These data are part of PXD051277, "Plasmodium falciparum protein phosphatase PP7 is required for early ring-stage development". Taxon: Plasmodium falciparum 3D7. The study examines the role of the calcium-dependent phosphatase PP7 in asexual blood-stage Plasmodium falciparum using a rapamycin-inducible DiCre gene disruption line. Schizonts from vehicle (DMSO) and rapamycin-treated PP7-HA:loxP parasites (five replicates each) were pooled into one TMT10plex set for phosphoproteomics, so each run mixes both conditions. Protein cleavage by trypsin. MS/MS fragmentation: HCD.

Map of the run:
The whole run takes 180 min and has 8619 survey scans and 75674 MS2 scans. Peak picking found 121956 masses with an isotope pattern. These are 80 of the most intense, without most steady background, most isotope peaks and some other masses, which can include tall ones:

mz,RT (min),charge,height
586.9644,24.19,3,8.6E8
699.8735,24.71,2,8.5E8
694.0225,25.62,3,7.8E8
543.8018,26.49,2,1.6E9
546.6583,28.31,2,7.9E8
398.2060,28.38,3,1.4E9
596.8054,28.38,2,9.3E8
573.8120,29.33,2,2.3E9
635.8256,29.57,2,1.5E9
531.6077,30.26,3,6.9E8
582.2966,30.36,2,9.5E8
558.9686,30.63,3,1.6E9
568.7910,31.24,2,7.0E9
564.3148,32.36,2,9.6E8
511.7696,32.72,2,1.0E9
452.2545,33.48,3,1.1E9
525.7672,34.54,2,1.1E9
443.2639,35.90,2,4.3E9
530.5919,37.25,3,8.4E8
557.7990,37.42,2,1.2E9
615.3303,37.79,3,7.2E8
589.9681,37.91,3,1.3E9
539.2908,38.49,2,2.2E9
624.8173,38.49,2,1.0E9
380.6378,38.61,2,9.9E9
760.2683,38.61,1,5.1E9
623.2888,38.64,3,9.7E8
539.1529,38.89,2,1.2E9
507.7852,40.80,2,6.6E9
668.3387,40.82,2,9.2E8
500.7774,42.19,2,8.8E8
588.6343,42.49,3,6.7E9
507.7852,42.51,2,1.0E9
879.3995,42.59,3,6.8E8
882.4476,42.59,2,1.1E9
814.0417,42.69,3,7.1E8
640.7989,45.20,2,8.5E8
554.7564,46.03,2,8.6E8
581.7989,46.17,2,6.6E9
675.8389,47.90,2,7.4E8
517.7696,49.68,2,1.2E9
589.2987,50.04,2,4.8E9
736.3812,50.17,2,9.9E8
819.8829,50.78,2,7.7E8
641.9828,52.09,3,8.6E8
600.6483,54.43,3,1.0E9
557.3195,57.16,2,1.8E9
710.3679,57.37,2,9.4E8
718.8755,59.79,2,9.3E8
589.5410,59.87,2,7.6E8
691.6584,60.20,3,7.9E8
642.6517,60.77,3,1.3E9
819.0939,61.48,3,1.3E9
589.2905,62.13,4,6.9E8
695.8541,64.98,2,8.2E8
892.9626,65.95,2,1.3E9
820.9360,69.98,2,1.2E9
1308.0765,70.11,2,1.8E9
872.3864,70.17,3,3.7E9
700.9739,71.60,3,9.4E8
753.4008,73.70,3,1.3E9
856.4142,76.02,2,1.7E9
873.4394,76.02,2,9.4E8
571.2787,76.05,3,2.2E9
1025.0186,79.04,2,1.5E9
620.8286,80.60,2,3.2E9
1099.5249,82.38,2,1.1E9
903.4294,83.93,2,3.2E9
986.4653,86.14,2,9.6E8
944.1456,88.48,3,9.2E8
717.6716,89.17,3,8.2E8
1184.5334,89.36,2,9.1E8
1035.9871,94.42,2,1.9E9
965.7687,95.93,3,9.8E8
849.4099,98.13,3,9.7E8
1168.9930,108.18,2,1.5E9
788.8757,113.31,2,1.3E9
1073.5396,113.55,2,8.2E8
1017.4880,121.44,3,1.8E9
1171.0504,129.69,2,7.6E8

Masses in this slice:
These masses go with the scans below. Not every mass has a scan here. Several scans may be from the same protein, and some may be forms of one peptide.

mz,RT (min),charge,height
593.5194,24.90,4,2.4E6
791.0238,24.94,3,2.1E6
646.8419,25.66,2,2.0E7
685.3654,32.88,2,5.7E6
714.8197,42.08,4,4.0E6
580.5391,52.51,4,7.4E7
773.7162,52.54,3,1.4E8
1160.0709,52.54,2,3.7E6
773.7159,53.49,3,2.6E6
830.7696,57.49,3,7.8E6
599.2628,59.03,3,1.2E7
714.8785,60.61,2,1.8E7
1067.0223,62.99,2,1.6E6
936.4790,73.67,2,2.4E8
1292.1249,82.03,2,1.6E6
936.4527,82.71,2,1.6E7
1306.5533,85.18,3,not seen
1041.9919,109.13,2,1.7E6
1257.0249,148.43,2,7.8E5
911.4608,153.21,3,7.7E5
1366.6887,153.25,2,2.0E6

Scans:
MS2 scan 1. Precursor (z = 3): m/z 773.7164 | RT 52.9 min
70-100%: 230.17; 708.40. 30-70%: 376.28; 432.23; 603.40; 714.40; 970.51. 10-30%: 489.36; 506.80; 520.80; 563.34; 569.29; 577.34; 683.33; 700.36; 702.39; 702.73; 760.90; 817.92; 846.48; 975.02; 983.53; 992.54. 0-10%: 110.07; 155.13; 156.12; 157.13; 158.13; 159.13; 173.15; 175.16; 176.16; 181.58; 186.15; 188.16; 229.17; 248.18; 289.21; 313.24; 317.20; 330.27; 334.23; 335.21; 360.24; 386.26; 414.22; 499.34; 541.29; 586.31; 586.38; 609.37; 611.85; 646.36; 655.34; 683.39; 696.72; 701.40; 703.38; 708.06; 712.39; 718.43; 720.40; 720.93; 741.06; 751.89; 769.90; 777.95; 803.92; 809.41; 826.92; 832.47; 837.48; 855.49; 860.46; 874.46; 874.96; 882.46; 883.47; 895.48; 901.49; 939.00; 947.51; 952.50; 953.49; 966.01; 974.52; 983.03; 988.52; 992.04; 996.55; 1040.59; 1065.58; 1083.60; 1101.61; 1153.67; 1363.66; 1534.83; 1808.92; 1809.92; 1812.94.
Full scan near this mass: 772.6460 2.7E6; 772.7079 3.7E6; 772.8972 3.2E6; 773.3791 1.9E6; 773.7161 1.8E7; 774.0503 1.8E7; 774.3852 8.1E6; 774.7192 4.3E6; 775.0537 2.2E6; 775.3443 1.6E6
Ion assignments:
y1: 376.28
y2: 489.36
y3: 603.40
y4: 718.43
y5: 832.47
b1: 317.20
b2: 432.23
b3: 569.29
b4: 683.33
b5: 1040.59
b5^2: 520.80
b6: 1153.67
b6^2: 577.34
y3-17: 586.38
y4-17: 701.40
y6-98: 901.49
b2-18: 414.22
b7-98^2: 611.85
a1: 289.21
a3: 541.29
a4: 655.34
parent-98^3: 741.06
internal HNK(+229.16): 609.37
imm H: 110.07
whole tag: 230.17
Suggested sequence: (+229.16)-SDHNK(+229.16)LS(+79.97)S(+79.97)NDNIK(+229.16)
P(correct): 99%

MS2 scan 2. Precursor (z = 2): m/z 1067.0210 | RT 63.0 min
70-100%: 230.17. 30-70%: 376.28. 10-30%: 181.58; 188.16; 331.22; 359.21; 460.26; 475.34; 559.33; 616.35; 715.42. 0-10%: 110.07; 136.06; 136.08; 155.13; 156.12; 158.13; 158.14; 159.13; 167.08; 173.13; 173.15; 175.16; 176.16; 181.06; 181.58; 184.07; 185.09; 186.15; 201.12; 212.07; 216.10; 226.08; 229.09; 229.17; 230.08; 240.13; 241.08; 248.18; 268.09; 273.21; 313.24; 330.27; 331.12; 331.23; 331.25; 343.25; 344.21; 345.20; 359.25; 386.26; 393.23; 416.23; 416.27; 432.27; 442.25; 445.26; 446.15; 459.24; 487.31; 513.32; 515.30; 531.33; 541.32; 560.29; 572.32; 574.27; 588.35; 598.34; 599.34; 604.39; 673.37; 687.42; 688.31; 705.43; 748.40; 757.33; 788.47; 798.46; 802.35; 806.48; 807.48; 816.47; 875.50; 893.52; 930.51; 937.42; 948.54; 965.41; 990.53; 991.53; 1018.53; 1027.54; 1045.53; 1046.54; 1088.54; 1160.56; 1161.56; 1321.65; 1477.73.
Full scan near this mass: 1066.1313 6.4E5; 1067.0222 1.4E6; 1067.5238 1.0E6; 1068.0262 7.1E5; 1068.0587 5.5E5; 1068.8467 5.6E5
Ion assignments:
y1: 376.28
y2: 475.34
y3: 604.39
y4: 705.43
y5: 806.48
b1: 359.21
b2: 460.26
b3: 559.33
b4: 616.35
b5: 715.42
b6: 816.47
b7: 930.51
b8: 1045.53
b9: 1160.56
y1-17: 359.25
y4-18: 687.42
y5-18: 788.47
y6-98: 875.50
y7-98: 990.53
b2-18: 442.25
b3-18: 541.32
b4-18: 598.34
b6-18: 798.46
a1: 331.22
a2: 432.27
a3: 531.33
a4: 588.35
internal TV-28: 173.13
internal TV: 201.12
internal TN: 216.10
internal ND: 230.08
internal TND: 331.12
internal TNDD: 446.15
whole tag: 230.17
b8 M+1: 1046.54
b9 M+1: 1161.56
Suggested sequence: (+229.16)-ETVGVTNDDS(+79.97)TTEVK(+229.16)
P(correct): 90%
Lower-ranked matches: (+229.16)-ETVGVTNDDST(+79.97)TEVK(+229.16), 5%
The peaks do not settle the modification site.

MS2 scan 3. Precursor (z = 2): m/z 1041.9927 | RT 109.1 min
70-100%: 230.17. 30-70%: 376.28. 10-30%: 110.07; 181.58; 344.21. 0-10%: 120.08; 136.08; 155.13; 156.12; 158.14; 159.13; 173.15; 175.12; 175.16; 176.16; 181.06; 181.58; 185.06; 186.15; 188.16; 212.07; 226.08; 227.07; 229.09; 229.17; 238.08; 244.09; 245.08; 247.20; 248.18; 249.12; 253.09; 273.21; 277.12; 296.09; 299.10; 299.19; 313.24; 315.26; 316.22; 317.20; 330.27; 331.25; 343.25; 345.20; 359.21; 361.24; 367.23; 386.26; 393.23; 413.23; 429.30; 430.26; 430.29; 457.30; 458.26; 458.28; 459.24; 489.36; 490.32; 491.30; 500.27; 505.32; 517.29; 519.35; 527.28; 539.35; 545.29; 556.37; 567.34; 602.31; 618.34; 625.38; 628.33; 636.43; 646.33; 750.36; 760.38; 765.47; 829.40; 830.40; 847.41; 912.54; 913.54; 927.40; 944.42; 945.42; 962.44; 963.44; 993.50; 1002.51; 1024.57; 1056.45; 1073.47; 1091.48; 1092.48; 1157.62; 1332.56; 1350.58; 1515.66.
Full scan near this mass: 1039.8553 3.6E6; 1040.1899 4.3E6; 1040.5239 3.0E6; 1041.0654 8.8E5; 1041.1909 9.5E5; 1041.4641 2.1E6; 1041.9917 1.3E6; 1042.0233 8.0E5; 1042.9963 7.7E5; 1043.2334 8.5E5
Ion assignments:
y1: 376.28
y2: 489.36
y3: 636.43
y4: 765.47
y5: 912.54
b1: 344.21
b2: 458.26
b3: 545.29
b4: 646.33
b5: 760.38
b3-18: 527.28
b4-18: 628.33
b6-98: 829.40
b7-98: 944.42
b8-98: 1073.47
a1: 316.22
a2: 430.26
a3: 517.29
a4: 618.34
imm F: 120.08
whole tag: 230.17
b6-98 M+1: 830.40
Suggested sequence: (+229.16)-NNSTNS(+79.97)DEFEFLK(+229.16)
P(correct): 99%

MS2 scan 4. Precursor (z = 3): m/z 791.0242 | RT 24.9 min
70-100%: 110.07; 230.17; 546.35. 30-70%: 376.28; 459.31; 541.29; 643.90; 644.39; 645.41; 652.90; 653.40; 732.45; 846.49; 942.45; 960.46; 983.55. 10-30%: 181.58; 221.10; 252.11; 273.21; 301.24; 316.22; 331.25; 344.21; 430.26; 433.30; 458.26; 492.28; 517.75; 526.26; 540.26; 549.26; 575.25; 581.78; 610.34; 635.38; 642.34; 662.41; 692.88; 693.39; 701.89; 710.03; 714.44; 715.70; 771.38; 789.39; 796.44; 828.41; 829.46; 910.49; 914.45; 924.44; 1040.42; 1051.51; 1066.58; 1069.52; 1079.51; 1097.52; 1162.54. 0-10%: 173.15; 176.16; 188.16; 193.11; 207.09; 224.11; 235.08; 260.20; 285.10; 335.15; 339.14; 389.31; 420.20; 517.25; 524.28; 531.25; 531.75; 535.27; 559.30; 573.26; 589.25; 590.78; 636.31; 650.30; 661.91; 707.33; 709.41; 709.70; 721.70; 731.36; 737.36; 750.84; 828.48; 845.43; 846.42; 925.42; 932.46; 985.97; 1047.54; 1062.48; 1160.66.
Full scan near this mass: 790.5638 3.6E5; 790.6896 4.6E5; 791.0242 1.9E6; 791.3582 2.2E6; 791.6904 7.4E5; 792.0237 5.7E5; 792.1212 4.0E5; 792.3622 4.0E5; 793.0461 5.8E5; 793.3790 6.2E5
Ion assignments:
y1: 376.28
y3: 610.34
y4: 709.41
y5: 796.44
y6: 910.49
y7: 1047.54
y7^2: 524.28
b1: 344.21
b2: 458.26
b3: 559.30
b7: 1040.42
b8^2: 589.25
y2-64: 459.31
y3-64: 546.35
y4-64: 645.41
y5-64: 732.45
y6-64: 846.49
y7-64: 983.55
y7-64^2: 492.28
b3-18: 541.29
b4-98: 642.34
b5-98: 771.38
b6-98: 828.41
b7-98: 942.45
b8-98: 1079.51
b8-98^2: 540.26
a1: 316.22
a2: 430.26
internal HNS: 339.14
imm H: 110.07
whole tag: 230.17
Suggested sequence: (+229.16)-NNTT(+79.97)EGNHM(+15.99)HNSVSM(+15.99)K(+229.16)
P(correct): 85%
Lower-ranked matches: (+229.16)-NNT(+79.97)TEGNHM(+15.99)HNSVSM(+15.99)K(+229.16), 15%
The peaks do not settle the modification site.

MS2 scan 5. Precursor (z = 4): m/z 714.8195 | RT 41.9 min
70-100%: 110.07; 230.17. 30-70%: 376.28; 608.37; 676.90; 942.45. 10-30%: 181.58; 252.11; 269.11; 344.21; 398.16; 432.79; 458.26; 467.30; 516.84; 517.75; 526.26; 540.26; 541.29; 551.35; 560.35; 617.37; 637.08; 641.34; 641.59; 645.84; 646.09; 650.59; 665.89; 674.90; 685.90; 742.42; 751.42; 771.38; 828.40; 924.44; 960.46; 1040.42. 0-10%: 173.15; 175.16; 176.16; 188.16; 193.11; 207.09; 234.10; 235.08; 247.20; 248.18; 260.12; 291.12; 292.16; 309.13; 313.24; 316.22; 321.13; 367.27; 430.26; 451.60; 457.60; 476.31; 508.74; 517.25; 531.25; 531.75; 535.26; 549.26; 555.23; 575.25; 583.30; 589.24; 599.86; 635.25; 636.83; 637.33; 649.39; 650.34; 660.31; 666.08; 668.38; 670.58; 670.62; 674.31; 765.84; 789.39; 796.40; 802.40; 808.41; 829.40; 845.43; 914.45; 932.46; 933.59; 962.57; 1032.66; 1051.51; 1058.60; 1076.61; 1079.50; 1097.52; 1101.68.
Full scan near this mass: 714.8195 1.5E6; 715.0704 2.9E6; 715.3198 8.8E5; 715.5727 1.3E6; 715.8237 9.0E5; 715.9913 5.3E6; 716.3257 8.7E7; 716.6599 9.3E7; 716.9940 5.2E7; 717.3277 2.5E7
Relative to scan 4, this peptide measures about 485.20 Da heavier. Recurring here: scan 4's b1, b2, b7, b8^2 and y1.
Ion assignments:
y1: 376.28
y2^2: 367.27
y3^2: 432.79
b1: 344.21
b2: 458.26
b7: 1040.42
b8^2: 589.24
y4-98: 933.59
y4-98^2: 467.30
y5-98: 1032.66
y5-98^2: 516.84
b3-98: 541.29
b5-98: 771.38
b6-98: 828.40
b7-98: 942.45
b8-98: 1079.50
b8-98^2: 540.26
b10-98^2: 674.31
a1: 316.22
a2: 430.26
internal GNH: 309.13
imm H: 110.07
whole tag: 230.17
Suggested sequence: (+229.16)-NNT(+79.97)TEGNHMHNS(+79.97)VS(+79.97)MK(+229.16)K(+229.16)
P(correct): 85%
Lower-ranked matches: (+229.16)-NNTT(+79.97)EGNHMHNS(+79.97)VS(+79.97)MK(+229.16)K(+229.16), 10%
The peaks do not settle the modification site.

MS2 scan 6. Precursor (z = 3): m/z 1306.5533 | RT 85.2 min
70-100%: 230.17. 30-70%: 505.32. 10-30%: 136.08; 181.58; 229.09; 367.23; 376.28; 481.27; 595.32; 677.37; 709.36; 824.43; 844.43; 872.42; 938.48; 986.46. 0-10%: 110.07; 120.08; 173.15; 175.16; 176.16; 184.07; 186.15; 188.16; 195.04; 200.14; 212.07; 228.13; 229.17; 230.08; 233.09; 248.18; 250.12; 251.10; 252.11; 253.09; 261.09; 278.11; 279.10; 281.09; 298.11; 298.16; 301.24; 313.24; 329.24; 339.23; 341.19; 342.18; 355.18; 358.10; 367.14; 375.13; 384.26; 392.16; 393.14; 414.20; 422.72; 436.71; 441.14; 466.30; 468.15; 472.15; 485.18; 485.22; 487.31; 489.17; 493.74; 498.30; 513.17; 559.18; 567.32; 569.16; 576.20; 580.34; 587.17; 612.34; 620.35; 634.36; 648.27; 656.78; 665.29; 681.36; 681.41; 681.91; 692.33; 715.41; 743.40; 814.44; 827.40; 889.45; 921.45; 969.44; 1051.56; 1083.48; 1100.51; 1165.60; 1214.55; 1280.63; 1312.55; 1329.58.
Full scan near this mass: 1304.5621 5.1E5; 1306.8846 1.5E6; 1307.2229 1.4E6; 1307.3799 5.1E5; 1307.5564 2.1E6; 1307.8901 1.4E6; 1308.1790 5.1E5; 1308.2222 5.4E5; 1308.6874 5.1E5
Ion assignments: no ion series assigned
Suggested sequence: none found

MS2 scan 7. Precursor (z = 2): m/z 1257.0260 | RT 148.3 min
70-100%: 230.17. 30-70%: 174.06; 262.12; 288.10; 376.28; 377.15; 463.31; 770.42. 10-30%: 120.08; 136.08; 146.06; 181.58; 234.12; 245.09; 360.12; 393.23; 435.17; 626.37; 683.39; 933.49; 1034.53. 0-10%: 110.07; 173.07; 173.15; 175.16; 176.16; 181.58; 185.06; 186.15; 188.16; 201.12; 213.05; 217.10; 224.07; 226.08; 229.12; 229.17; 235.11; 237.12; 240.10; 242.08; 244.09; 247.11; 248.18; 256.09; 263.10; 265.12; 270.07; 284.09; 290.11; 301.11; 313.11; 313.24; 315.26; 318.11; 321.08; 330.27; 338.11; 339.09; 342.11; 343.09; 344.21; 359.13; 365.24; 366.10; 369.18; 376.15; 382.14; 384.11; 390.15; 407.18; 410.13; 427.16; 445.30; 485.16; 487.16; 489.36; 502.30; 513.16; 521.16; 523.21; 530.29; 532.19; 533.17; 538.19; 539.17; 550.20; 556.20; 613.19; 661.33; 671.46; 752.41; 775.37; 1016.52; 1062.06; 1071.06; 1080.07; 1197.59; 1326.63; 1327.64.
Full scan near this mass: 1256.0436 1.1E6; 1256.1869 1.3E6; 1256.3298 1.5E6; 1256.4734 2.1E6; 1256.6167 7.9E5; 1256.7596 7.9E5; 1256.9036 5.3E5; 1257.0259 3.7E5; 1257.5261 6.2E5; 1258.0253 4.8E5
Ion assignments:
y1: 376.28
y2: 463.31
y3: 626.37
y4: 683.39
y5: 770.42
y6: 933.49
y7: 1034.53
y8: 1197.59
y9: 1326.63
b1: 174.06
b2: 288.10
b3: 435.17
b4: 550.20
y2-18: 445.30
y5-18: 752.41
y7-18: 1016.52
b4-18: 532.19
b4-17: 533.17
a1: 146.06
a3: 407.18
internal DI-28: 201.12
internal NE-18: 226.08
internal DI: 229.12
internal NF-28: 234.12
internal FD-28: 235.11
internal YT-28: 237.12
internal NE: 244.09
internal YT-18: 247.11
internal NF: 262.12
internal FD: 263.10
internal YT: 265.12
internal GNE: 301.11
internal NFD: 377.15
imm F: 120.08
imm Y: 136.08
whole tag: 230.17
y9 M+1: 1327.64
Suggested sequence: (+42.01)-MNFDIAS(+79.97)DGNEYTYSGYSK(+229.16)
P(correct): 99%

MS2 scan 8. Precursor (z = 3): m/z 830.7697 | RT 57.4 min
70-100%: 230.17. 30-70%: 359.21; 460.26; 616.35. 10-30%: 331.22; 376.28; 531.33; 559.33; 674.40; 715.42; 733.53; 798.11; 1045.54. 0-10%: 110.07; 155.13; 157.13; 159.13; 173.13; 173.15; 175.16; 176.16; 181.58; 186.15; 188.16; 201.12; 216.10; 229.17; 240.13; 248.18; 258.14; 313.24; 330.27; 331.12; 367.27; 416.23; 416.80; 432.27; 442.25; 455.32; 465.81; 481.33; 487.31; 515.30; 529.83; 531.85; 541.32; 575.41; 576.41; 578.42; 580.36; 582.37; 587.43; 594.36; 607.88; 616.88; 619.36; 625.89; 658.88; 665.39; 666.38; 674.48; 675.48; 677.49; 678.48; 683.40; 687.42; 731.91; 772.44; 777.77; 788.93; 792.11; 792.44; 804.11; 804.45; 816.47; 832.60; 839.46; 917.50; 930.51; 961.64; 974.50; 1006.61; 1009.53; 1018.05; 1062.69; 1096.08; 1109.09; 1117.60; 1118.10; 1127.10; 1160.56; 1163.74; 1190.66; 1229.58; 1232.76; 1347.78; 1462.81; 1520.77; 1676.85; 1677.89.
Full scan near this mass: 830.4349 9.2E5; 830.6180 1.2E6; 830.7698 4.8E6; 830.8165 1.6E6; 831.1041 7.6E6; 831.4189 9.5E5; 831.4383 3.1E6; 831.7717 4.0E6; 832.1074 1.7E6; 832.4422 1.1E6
Against scan 2, the neutral mass is about 357.26 Da heavier. The peaks in common include that scan's b3, b4, b5, b6, b7, b8, b9 and y1. Shifted by that mass: scan 2's y2 to 832.60 (y3 here), y3 to 961.64 (y4 here), y4 to 1062.69 (y5 here), y5 to 1163.74 (y6 here).
Ion assignments:
y1: 376.28
y2: 733.53
y2^2: 367.27
y3: 832.60
y3^2: 416.80
y4: 961.64
y4^2: 481.33
y5: 1062.69
y5^2: 531.85
y6: 1163.74
y6^2: 582.37
b1: 359.21
b2: 460.26
b3: 559.33
b4: 616.35
b5: 715.42
b6: 816.47
b7: 930.51
b8: 1045.54
b9: 1160.56
y7-98: 1232.76
y7-98^2: 616.88
y8-98: 1347.78
y8-98^2: 674.40
y9-98: 1462.81
y9-98^2: 731.91
y10-98^2: 788.93
y11-98^2: 839.46
y13-98^2: 917.50
b2-18: 442.25
b3-18: 541.32
b10-98: 1229.58
a1: 331.22
a2: 432.27
a3: 531.33
a5: 687.42
parent-98^3: 798.11
internal TV-28: 173.13
internal TV: 201.12
internal TN: 216.10
internal TVG-18: 240.13
internal TVG: 258.14
internal TND: 331.12
whole tag: 230.17
Suggested sequence: (+229.16)-ETVGVTNDDS(+79.97)TTEVK(+229.16)K(+229.16)
P(correct): 99%

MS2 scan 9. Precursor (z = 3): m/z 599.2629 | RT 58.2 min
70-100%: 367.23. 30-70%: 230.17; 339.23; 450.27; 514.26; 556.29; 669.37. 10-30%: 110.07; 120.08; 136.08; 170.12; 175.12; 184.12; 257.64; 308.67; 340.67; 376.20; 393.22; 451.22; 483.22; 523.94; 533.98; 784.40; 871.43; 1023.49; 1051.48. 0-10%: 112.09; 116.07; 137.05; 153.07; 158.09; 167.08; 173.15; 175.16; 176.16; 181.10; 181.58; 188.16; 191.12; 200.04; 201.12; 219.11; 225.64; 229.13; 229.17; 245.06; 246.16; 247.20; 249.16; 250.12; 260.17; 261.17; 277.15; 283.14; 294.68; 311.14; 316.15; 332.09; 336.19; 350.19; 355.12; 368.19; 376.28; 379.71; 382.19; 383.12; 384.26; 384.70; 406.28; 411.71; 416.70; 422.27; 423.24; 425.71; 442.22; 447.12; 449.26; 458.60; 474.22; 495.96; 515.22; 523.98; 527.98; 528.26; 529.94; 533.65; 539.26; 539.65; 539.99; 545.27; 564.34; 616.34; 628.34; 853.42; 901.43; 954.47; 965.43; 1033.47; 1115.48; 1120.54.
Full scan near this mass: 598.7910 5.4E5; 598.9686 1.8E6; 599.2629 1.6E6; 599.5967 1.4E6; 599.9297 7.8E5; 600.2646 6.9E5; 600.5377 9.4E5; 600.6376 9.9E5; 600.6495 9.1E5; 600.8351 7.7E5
Ion assignments:
y1: 175.12
y2: 246.16
y3: 393.22
y4: 556.29
y5: 669.37
y6: 784.40
y7: 871.43
b1: 367.23
b1^2: 184.12
b2: 514.26
b2^2: 257.64
y1-17: 158.09
y2-17: 229.13
y3-17: 376.20
y4-17: 539.26
y7-18: 853.42
y8-64: 954.47
b2-64: 450.27
b4-98^2: 340.67
b7-98^2: 515.22
a1: 339.23
internal FA-28: 191.12
internal FA: 219.11
internal LY-28: 249.16
internal LY: 277.15
internal YF-28: 283.14
internal YF: 311.14
internal SDL: 316.15
imm H: 110.07
imm R-17: 112.09
imm F: 120.08
imm Y: 136.08
whole tag: 230.17
Suggested sequence: (+229.16)-HM(+15.99)PS(+79.97)M(+15.99)SDLYFAR
P(correct): 99%

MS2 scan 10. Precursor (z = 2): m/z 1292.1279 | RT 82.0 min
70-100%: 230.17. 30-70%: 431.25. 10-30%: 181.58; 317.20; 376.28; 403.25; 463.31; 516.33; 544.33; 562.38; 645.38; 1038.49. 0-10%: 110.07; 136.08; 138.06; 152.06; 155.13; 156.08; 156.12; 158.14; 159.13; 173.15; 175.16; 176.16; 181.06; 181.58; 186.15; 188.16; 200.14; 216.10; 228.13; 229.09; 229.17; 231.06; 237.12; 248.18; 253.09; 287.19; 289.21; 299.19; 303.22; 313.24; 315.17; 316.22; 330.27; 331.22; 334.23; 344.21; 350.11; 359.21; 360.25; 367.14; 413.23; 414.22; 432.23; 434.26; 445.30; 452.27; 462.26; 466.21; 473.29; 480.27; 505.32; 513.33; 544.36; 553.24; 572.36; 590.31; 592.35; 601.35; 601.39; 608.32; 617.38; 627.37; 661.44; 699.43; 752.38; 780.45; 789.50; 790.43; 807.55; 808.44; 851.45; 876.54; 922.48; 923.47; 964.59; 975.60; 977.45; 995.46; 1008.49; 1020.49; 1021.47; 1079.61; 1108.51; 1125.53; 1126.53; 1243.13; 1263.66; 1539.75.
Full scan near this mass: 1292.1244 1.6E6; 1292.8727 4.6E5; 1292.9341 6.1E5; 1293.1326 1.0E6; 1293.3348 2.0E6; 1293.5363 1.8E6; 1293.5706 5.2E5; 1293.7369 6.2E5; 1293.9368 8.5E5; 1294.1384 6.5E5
Ion assignments: no ion series assigned
Suggested sequence: no peptide assigned

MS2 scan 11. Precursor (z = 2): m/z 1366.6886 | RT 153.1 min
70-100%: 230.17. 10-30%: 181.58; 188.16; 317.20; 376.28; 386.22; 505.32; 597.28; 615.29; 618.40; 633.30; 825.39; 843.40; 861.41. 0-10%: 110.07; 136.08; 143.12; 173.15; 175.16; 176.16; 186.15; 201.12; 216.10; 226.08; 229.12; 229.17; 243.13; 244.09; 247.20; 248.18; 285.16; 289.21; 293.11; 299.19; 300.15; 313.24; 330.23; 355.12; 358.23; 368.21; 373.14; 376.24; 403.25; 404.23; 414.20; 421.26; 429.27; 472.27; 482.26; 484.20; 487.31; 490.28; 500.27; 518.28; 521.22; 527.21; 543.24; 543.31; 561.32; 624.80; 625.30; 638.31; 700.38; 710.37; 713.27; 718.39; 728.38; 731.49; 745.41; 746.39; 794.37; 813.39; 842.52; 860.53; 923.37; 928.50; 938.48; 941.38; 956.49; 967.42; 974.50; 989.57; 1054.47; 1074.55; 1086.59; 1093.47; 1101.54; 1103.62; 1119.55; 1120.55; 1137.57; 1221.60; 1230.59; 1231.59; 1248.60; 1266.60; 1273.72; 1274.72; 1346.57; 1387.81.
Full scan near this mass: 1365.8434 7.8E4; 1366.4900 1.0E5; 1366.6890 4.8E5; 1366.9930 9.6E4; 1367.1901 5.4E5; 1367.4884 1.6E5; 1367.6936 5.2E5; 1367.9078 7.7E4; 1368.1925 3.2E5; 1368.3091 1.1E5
Ion assignments:
y1: 376.28
y2: 505.32
y3: 618.40
y4: 731.49
y5: 860.53
y6: 989.57
y7: 1103.62
y9: 1273.72
b1: 317.20
b2: 484.20
b4: 713.27
b6: 941.38
b7: 1054.47
b9: 1346.57
y2-18: 487.31
y5-18: 842.52
y7-17: 1086.59
b2-98: 386.22
b3-98: 500.27
b4-98: 615.29
b5-98: 728.38
b6-98: 843.40
b6-18: 923.37
b7-98: 956.49
b8-98: 1119.55
b9-98: 1248.60
a1: 289.21
internal GLN: 285.16
internal EIG: 300.15
internal NEE-18: 355.12
internal NEE: 373.14
internal GLNE: 414.20
internal DIYE: 521.22
imm Y: 136.08
whole tag: 230.17
b8-98 M+1: 1120.55
y9 M+1: 1274.72
Suggested sequence: (+229.16)-SS(+79.97)NDLDIYEIGLNEELLEK(+229.16)
P(correct): 85%
Lower-ranked matches: (+229.16)-S(+79.97)SNDLDIYEIGLNEELLEK(+229.16), 15%
The peaks do not settle the modification site.

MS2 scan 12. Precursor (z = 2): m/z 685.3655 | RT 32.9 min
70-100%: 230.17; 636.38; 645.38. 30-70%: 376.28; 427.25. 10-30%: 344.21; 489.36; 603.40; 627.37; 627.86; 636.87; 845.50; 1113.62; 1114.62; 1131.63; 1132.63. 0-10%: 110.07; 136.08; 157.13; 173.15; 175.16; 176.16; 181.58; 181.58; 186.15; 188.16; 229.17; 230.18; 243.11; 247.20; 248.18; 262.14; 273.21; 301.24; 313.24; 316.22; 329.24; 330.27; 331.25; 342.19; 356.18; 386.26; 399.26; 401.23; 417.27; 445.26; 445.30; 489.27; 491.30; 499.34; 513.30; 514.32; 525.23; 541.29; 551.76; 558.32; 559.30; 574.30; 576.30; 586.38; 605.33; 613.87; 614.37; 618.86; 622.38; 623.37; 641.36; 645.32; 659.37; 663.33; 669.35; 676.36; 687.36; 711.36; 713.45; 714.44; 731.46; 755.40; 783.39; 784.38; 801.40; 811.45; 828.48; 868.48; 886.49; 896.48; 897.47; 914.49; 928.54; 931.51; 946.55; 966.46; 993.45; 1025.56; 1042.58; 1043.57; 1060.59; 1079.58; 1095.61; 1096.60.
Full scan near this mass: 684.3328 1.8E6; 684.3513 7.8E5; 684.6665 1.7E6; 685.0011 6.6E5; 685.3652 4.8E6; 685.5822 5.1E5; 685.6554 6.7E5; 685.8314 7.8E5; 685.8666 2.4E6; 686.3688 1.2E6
Ion assignments:
y1: 376.28
y2: 489.36
y3: 603.40
y4: 731.46
y5: 845.50
b1: 344.21
b2: 525.23
y3-17: 586.38
y4-18: 713.45
y4-17: 714.44
y5-17: 828.48
y6-98: 928.54
b2-98: 427.25
b3-98: 541.29
b4-98: 669.35
b5-98: 783.39
b6-98: 896.48
a1: 316.22
parent-98^2: 636.38
parent-18^2: 676.36
whole tag: 230.17
Suggested sequence: (+229.16)-NT(+79.97)NQNLK(+229.16)
P(correct): 99%

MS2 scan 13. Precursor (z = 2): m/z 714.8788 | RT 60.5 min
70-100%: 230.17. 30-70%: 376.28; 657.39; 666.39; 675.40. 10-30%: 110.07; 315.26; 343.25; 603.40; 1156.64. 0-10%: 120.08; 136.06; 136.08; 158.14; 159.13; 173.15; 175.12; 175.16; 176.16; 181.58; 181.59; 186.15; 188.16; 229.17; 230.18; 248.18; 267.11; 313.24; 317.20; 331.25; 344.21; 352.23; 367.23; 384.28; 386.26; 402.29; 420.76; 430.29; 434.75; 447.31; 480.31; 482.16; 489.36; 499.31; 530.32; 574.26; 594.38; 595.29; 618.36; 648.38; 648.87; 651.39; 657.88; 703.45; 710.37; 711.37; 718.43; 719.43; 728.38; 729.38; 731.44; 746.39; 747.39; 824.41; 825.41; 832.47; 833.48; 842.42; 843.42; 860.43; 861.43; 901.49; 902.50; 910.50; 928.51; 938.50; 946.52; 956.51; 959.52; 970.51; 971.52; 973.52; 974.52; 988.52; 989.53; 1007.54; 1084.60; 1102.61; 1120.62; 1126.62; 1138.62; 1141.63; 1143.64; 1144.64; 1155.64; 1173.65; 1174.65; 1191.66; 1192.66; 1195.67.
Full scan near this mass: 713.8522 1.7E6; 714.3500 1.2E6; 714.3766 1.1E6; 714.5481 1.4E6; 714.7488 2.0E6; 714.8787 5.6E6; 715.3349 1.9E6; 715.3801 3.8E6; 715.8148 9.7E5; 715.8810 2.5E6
Compared with scan 1, this peptide measures about 890.38 Da lighter. Shared peaks include that scan's y1, y2, y3, y4 and y5.
Ion assignments:
y1: 376.28
y2: 489.36
y3: 603.40
y4: 718.43
y5: 832.47
b1: 343.25
b2: 430.29
y6-98: 901.49
y7-98: 988.52
b3-98: 499.31
b5-98: 728.38
b6-98: 842.42
a1: 315.26
a2: 402.29
whole tag: 230.17
Suggested sequence: (+229.16)-LSS(+79.97)NDNIK(+229.16)
P(correct): 99%

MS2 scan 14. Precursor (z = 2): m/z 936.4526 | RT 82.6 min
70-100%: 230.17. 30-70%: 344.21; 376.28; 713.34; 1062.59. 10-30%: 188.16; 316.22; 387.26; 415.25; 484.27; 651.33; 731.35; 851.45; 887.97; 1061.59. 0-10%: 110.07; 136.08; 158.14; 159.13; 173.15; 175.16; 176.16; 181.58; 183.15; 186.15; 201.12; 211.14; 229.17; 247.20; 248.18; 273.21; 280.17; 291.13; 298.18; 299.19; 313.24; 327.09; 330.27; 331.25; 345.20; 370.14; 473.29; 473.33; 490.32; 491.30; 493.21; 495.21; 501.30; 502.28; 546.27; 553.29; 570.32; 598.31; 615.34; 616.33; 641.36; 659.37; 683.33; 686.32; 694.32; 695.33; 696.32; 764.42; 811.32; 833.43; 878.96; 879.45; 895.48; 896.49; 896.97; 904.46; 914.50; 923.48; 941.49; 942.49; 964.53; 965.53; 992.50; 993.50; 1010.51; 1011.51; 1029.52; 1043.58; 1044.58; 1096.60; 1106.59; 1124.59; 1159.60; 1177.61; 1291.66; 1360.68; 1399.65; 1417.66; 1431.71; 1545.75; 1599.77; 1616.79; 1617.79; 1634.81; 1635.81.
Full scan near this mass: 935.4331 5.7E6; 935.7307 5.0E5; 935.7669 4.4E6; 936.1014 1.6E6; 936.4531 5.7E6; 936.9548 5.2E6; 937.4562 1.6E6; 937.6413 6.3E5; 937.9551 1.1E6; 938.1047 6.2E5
Ion assignments:
y1: 376.28
y2: 491.30
y3: 651.33
y4: 764.42
y5: 851.45
y6: 964.53
y7: 1061.59
b1: 344.21
b2: 415.25
b5: 811.32
y2-18: 473.29
y5-18: 833.43
y7-18: 1043.58
y8-17: 1159.60
b3-98: 484.27
b4-98: 598.31
b5-98: 713.34
b7-98: 923.48
b8-98: 1010.51
a1: 316.22
a2: 387.26
internal PL-28: 183.15
internal LS: 201.12
internal PL: 211.14
internal PLS-18: 280.17
internal PLS: 298.18
internal PLSIC(+57.02)D: 686.32
whole tag: 230.17
b8-98 M+1: 1011.51
Suggested sequence: (+229.16)-NAS(+79.97)NDPLSIC(+57.02)DK(+229.16)
P(correct): 99%

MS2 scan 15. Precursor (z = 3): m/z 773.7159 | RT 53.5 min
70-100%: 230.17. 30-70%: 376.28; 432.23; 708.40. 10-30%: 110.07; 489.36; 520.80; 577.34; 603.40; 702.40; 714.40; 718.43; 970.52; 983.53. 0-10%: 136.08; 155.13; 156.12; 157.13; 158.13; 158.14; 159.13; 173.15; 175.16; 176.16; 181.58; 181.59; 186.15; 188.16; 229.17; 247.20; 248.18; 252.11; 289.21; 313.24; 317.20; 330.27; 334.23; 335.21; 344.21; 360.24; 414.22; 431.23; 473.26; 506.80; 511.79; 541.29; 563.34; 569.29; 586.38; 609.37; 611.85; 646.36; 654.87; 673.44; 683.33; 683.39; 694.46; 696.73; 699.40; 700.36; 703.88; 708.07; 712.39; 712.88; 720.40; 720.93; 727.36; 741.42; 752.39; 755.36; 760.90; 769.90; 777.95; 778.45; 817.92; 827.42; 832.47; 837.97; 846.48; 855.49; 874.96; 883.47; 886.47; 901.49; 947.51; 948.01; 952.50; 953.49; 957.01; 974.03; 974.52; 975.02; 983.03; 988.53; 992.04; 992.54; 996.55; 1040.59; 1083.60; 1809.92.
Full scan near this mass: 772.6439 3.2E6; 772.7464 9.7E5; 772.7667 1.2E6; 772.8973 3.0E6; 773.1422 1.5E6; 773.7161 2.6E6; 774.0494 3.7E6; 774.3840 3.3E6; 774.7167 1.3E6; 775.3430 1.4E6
The same precursor as scan 1. Shared peaks include that scan's b5, b5^2, b6^2, y1, y2, y3, y4 and y5.
Ion assignments:
y1: 376.28
y2: 489.36
y3: 603.40
y4: 718.43
y5: 832.47
b1: 317.20
b2: 432.23
b3: 569.29
b4: 683.33
b5: 1040.59
b5^2: 520.80
b6^2: 577.34
y3-17: 586.38
y6-98: 901.49
b2-18: 414.22
b5-18^2: 511.79
b7-98^2: 611.85
a1: 289.21
a3: 541.29
internal HNK(+229.16): 609.37
internal NK(+229.16)LS(+79.97): 752.39
imm H: 110.07
whole tag: 230.17
Suggested sequence: (+229.16)-SDHNK(+229.16)LS(+79.97)S(+79.97)NDNIK(+229.16)
P(correct): 99%

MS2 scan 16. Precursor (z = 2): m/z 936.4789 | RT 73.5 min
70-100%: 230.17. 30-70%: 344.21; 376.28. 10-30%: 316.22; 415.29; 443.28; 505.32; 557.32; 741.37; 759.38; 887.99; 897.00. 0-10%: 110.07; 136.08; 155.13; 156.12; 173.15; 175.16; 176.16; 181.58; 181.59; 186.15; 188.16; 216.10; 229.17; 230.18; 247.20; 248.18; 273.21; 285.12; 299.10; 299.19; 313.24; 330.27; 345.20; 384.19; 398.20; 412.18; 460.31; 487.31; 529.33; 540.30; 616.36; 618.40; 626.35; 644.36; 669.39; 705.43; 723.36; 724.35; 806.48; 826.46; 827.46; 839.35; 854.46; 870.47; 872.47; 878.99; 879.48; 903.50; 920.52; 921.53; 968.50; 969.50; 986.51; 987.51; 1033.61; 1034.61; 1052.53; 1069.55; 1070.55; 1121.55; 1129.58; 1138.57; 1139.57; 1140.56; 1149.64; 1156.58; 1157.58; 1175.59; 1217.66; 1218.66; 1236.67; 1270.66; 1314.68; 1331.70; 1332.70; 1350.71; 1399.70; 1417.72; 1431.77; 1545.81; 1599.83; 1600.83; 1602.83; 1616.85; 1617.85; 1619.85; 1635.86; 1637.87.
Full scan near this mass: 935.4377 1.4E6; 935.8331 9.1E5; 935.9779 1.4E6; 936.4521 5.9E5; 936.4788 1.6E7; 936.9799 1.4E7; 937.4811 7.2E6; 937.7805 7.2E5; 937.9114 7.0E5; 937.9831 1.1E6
Ion assignments:
y1: 376.28
y2: 505.32
y3: 618.40
y4: 705.43
y5: 806.48
y6: 920.52
y7: 1033.61
b1: 344.21
b2: 443.28
b3: 557.32
b5: 839.35
y2-18: 487.31
y6-17: 903.50
y9-98: 1217.66
y10-98: 1331.70
b3-17: 540.30
b4-98: 626.35
b5-98: 741.37
b6-98: 854.46
b7-98: 968.50
b8-98: 1069.55
b9-98: 1156.58
a1: 316.22
a2: 415.29
a3: 529.33
internal NT: 216.10
whole tag: 230.17
Suggested sequence: (+229.16)-NVNS(+79.97)DINTSIEK(+229.16)
P(correct): 99%

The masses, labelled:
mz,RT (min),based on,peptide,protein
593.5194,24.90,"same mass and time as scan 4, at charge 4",(+229.16)-NNTT(+79.97)EGNHM(+15.99)HNSVSM(+15.99)K(+229.16) (site uncertain),"CSC1-like protein, putative (Q8I4T2)"
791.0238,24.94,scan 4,(+229.16)-NNTT(+79.97)EGNHM(+15.99)HNSVSM(+15.99)K(+229.16) (site uncertain),"CSC1-like protein, putative (Q8I4T2)"
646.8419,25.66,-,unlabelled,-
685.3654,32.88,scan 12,(+229.16)-NT(+79.97)NQNLK(+229.16),"CSC1-like protein, putative (Q8I4T2)"
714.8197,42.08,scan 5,(+229.16)-NNT(+79.97)TEGNHMHNS(+79.97)VS(+79.97)MK(+229.16)K(+229.16) (site uncertain),"CSC1-like protein, putative (Q8I4T2)"
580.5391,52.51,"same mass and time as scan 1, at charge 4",(+229.16)-SDHNK(+229.16)LS(+79.97)S(+79.97)NDNIK(+229.16),"CSC1-like protein, putative (Q8I4T2)"
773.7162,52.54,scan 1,(+229.16)-SDHNK(+229.16)LS(+79.97)S(+79.97)NDNIK(+229.16),"CSC1-like protein, putative (Q8I4T2)"
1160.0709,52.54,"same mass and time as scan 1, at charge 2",(+229.16)-SDHNK(+229.16)LS(+79.97)S(+79.97)NDNIK(+229.16),"CSC1-like protein, putative (Q8I4T2)"
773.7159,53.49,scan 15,(+229.16)-SDHNK(+229.16)LS(+79.97)S(+79.97)NDNIK(+229.16),"CSC1-like protein, putative (Q8I4T2)"
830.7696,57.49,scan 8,(+229.16)-ETVGVTNDDS(+79.97)TTEVK(+229.16)K(+229.16),"CSC1-like protein, putative (Q8I4T2)"
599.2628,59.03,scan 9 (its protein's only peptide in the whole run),(+229.16)-HM(+15.99)PS(+79.97)M(+15.99)SDLYFAR,"Claudin-like apicomplexan microneme protein, putative (Q8IJA3) (rests on one peptide)"
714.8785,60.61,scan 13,(+229.16)-LSS(+79.97)NDNIK(+229.16),"CSC1-like protein, putative (Q8I4T2)"
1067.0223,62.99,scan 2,(+229.16)-ETVGVTNDDS(+79.97)TTEVK(+229.16) (site uncertain),"CSC1-like protein, putative (Q8I4T2)"
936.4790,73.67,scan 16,(+229.16)-NVNS(+79.97)DINTSIEK(+229.16),"CSC1-like protein, putative (Q8I4T2)"
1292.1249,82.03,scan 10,unlabelled,-
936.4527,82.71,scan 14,(+229.16)-NAS(+79.97)NDPLSIC(+57.02)DK(+229.16),"CSC1-like protein, putative (Q8I4T2)"
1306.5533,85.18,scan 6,unlabelled,-
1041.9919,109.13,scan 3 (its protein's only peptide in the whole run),(+229.16)-NNSTNS(+79.97)DEFEFLK(+229.16),"Protein phosphatase, putative (A0A5K1K895) (rests on one peptide)"
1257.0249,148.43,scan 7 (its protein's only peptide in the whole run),(+42.01)-MNFDIAS(+79.97)DGNEYTYSGYSK(+229.16),Uncharacterized protein (Q9NFA1) (rests on one peptide)
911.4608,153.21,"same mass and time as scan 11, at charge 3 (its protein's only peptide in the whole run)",(+229.16)-SS(+79.97)NDLDIYEIGLNEELLEK(+229.16) (site uncertain),Pre-mRNA-processing factor 19 (O77325) (rests on one peptide)
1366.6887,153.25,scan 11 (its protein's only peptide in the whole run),(+229.16)-SS(+79.97)NDLDIYEIGLNEELLEK(+229.16) (site uncertain),Pre-mRNA-processing factor 19 (O77325) (rests on one peptide)

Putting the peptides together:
- Scans 1, 2, 4, 5, 8, 12, 13, 14, 15 and 16: 9 peptides of CSC1-like protein, putative (PF3D7_1250200, Q8I4T2). These scans cover residues 59-74, 280-298, 302-318, 337-349 and 388-399 of its 1039 residues.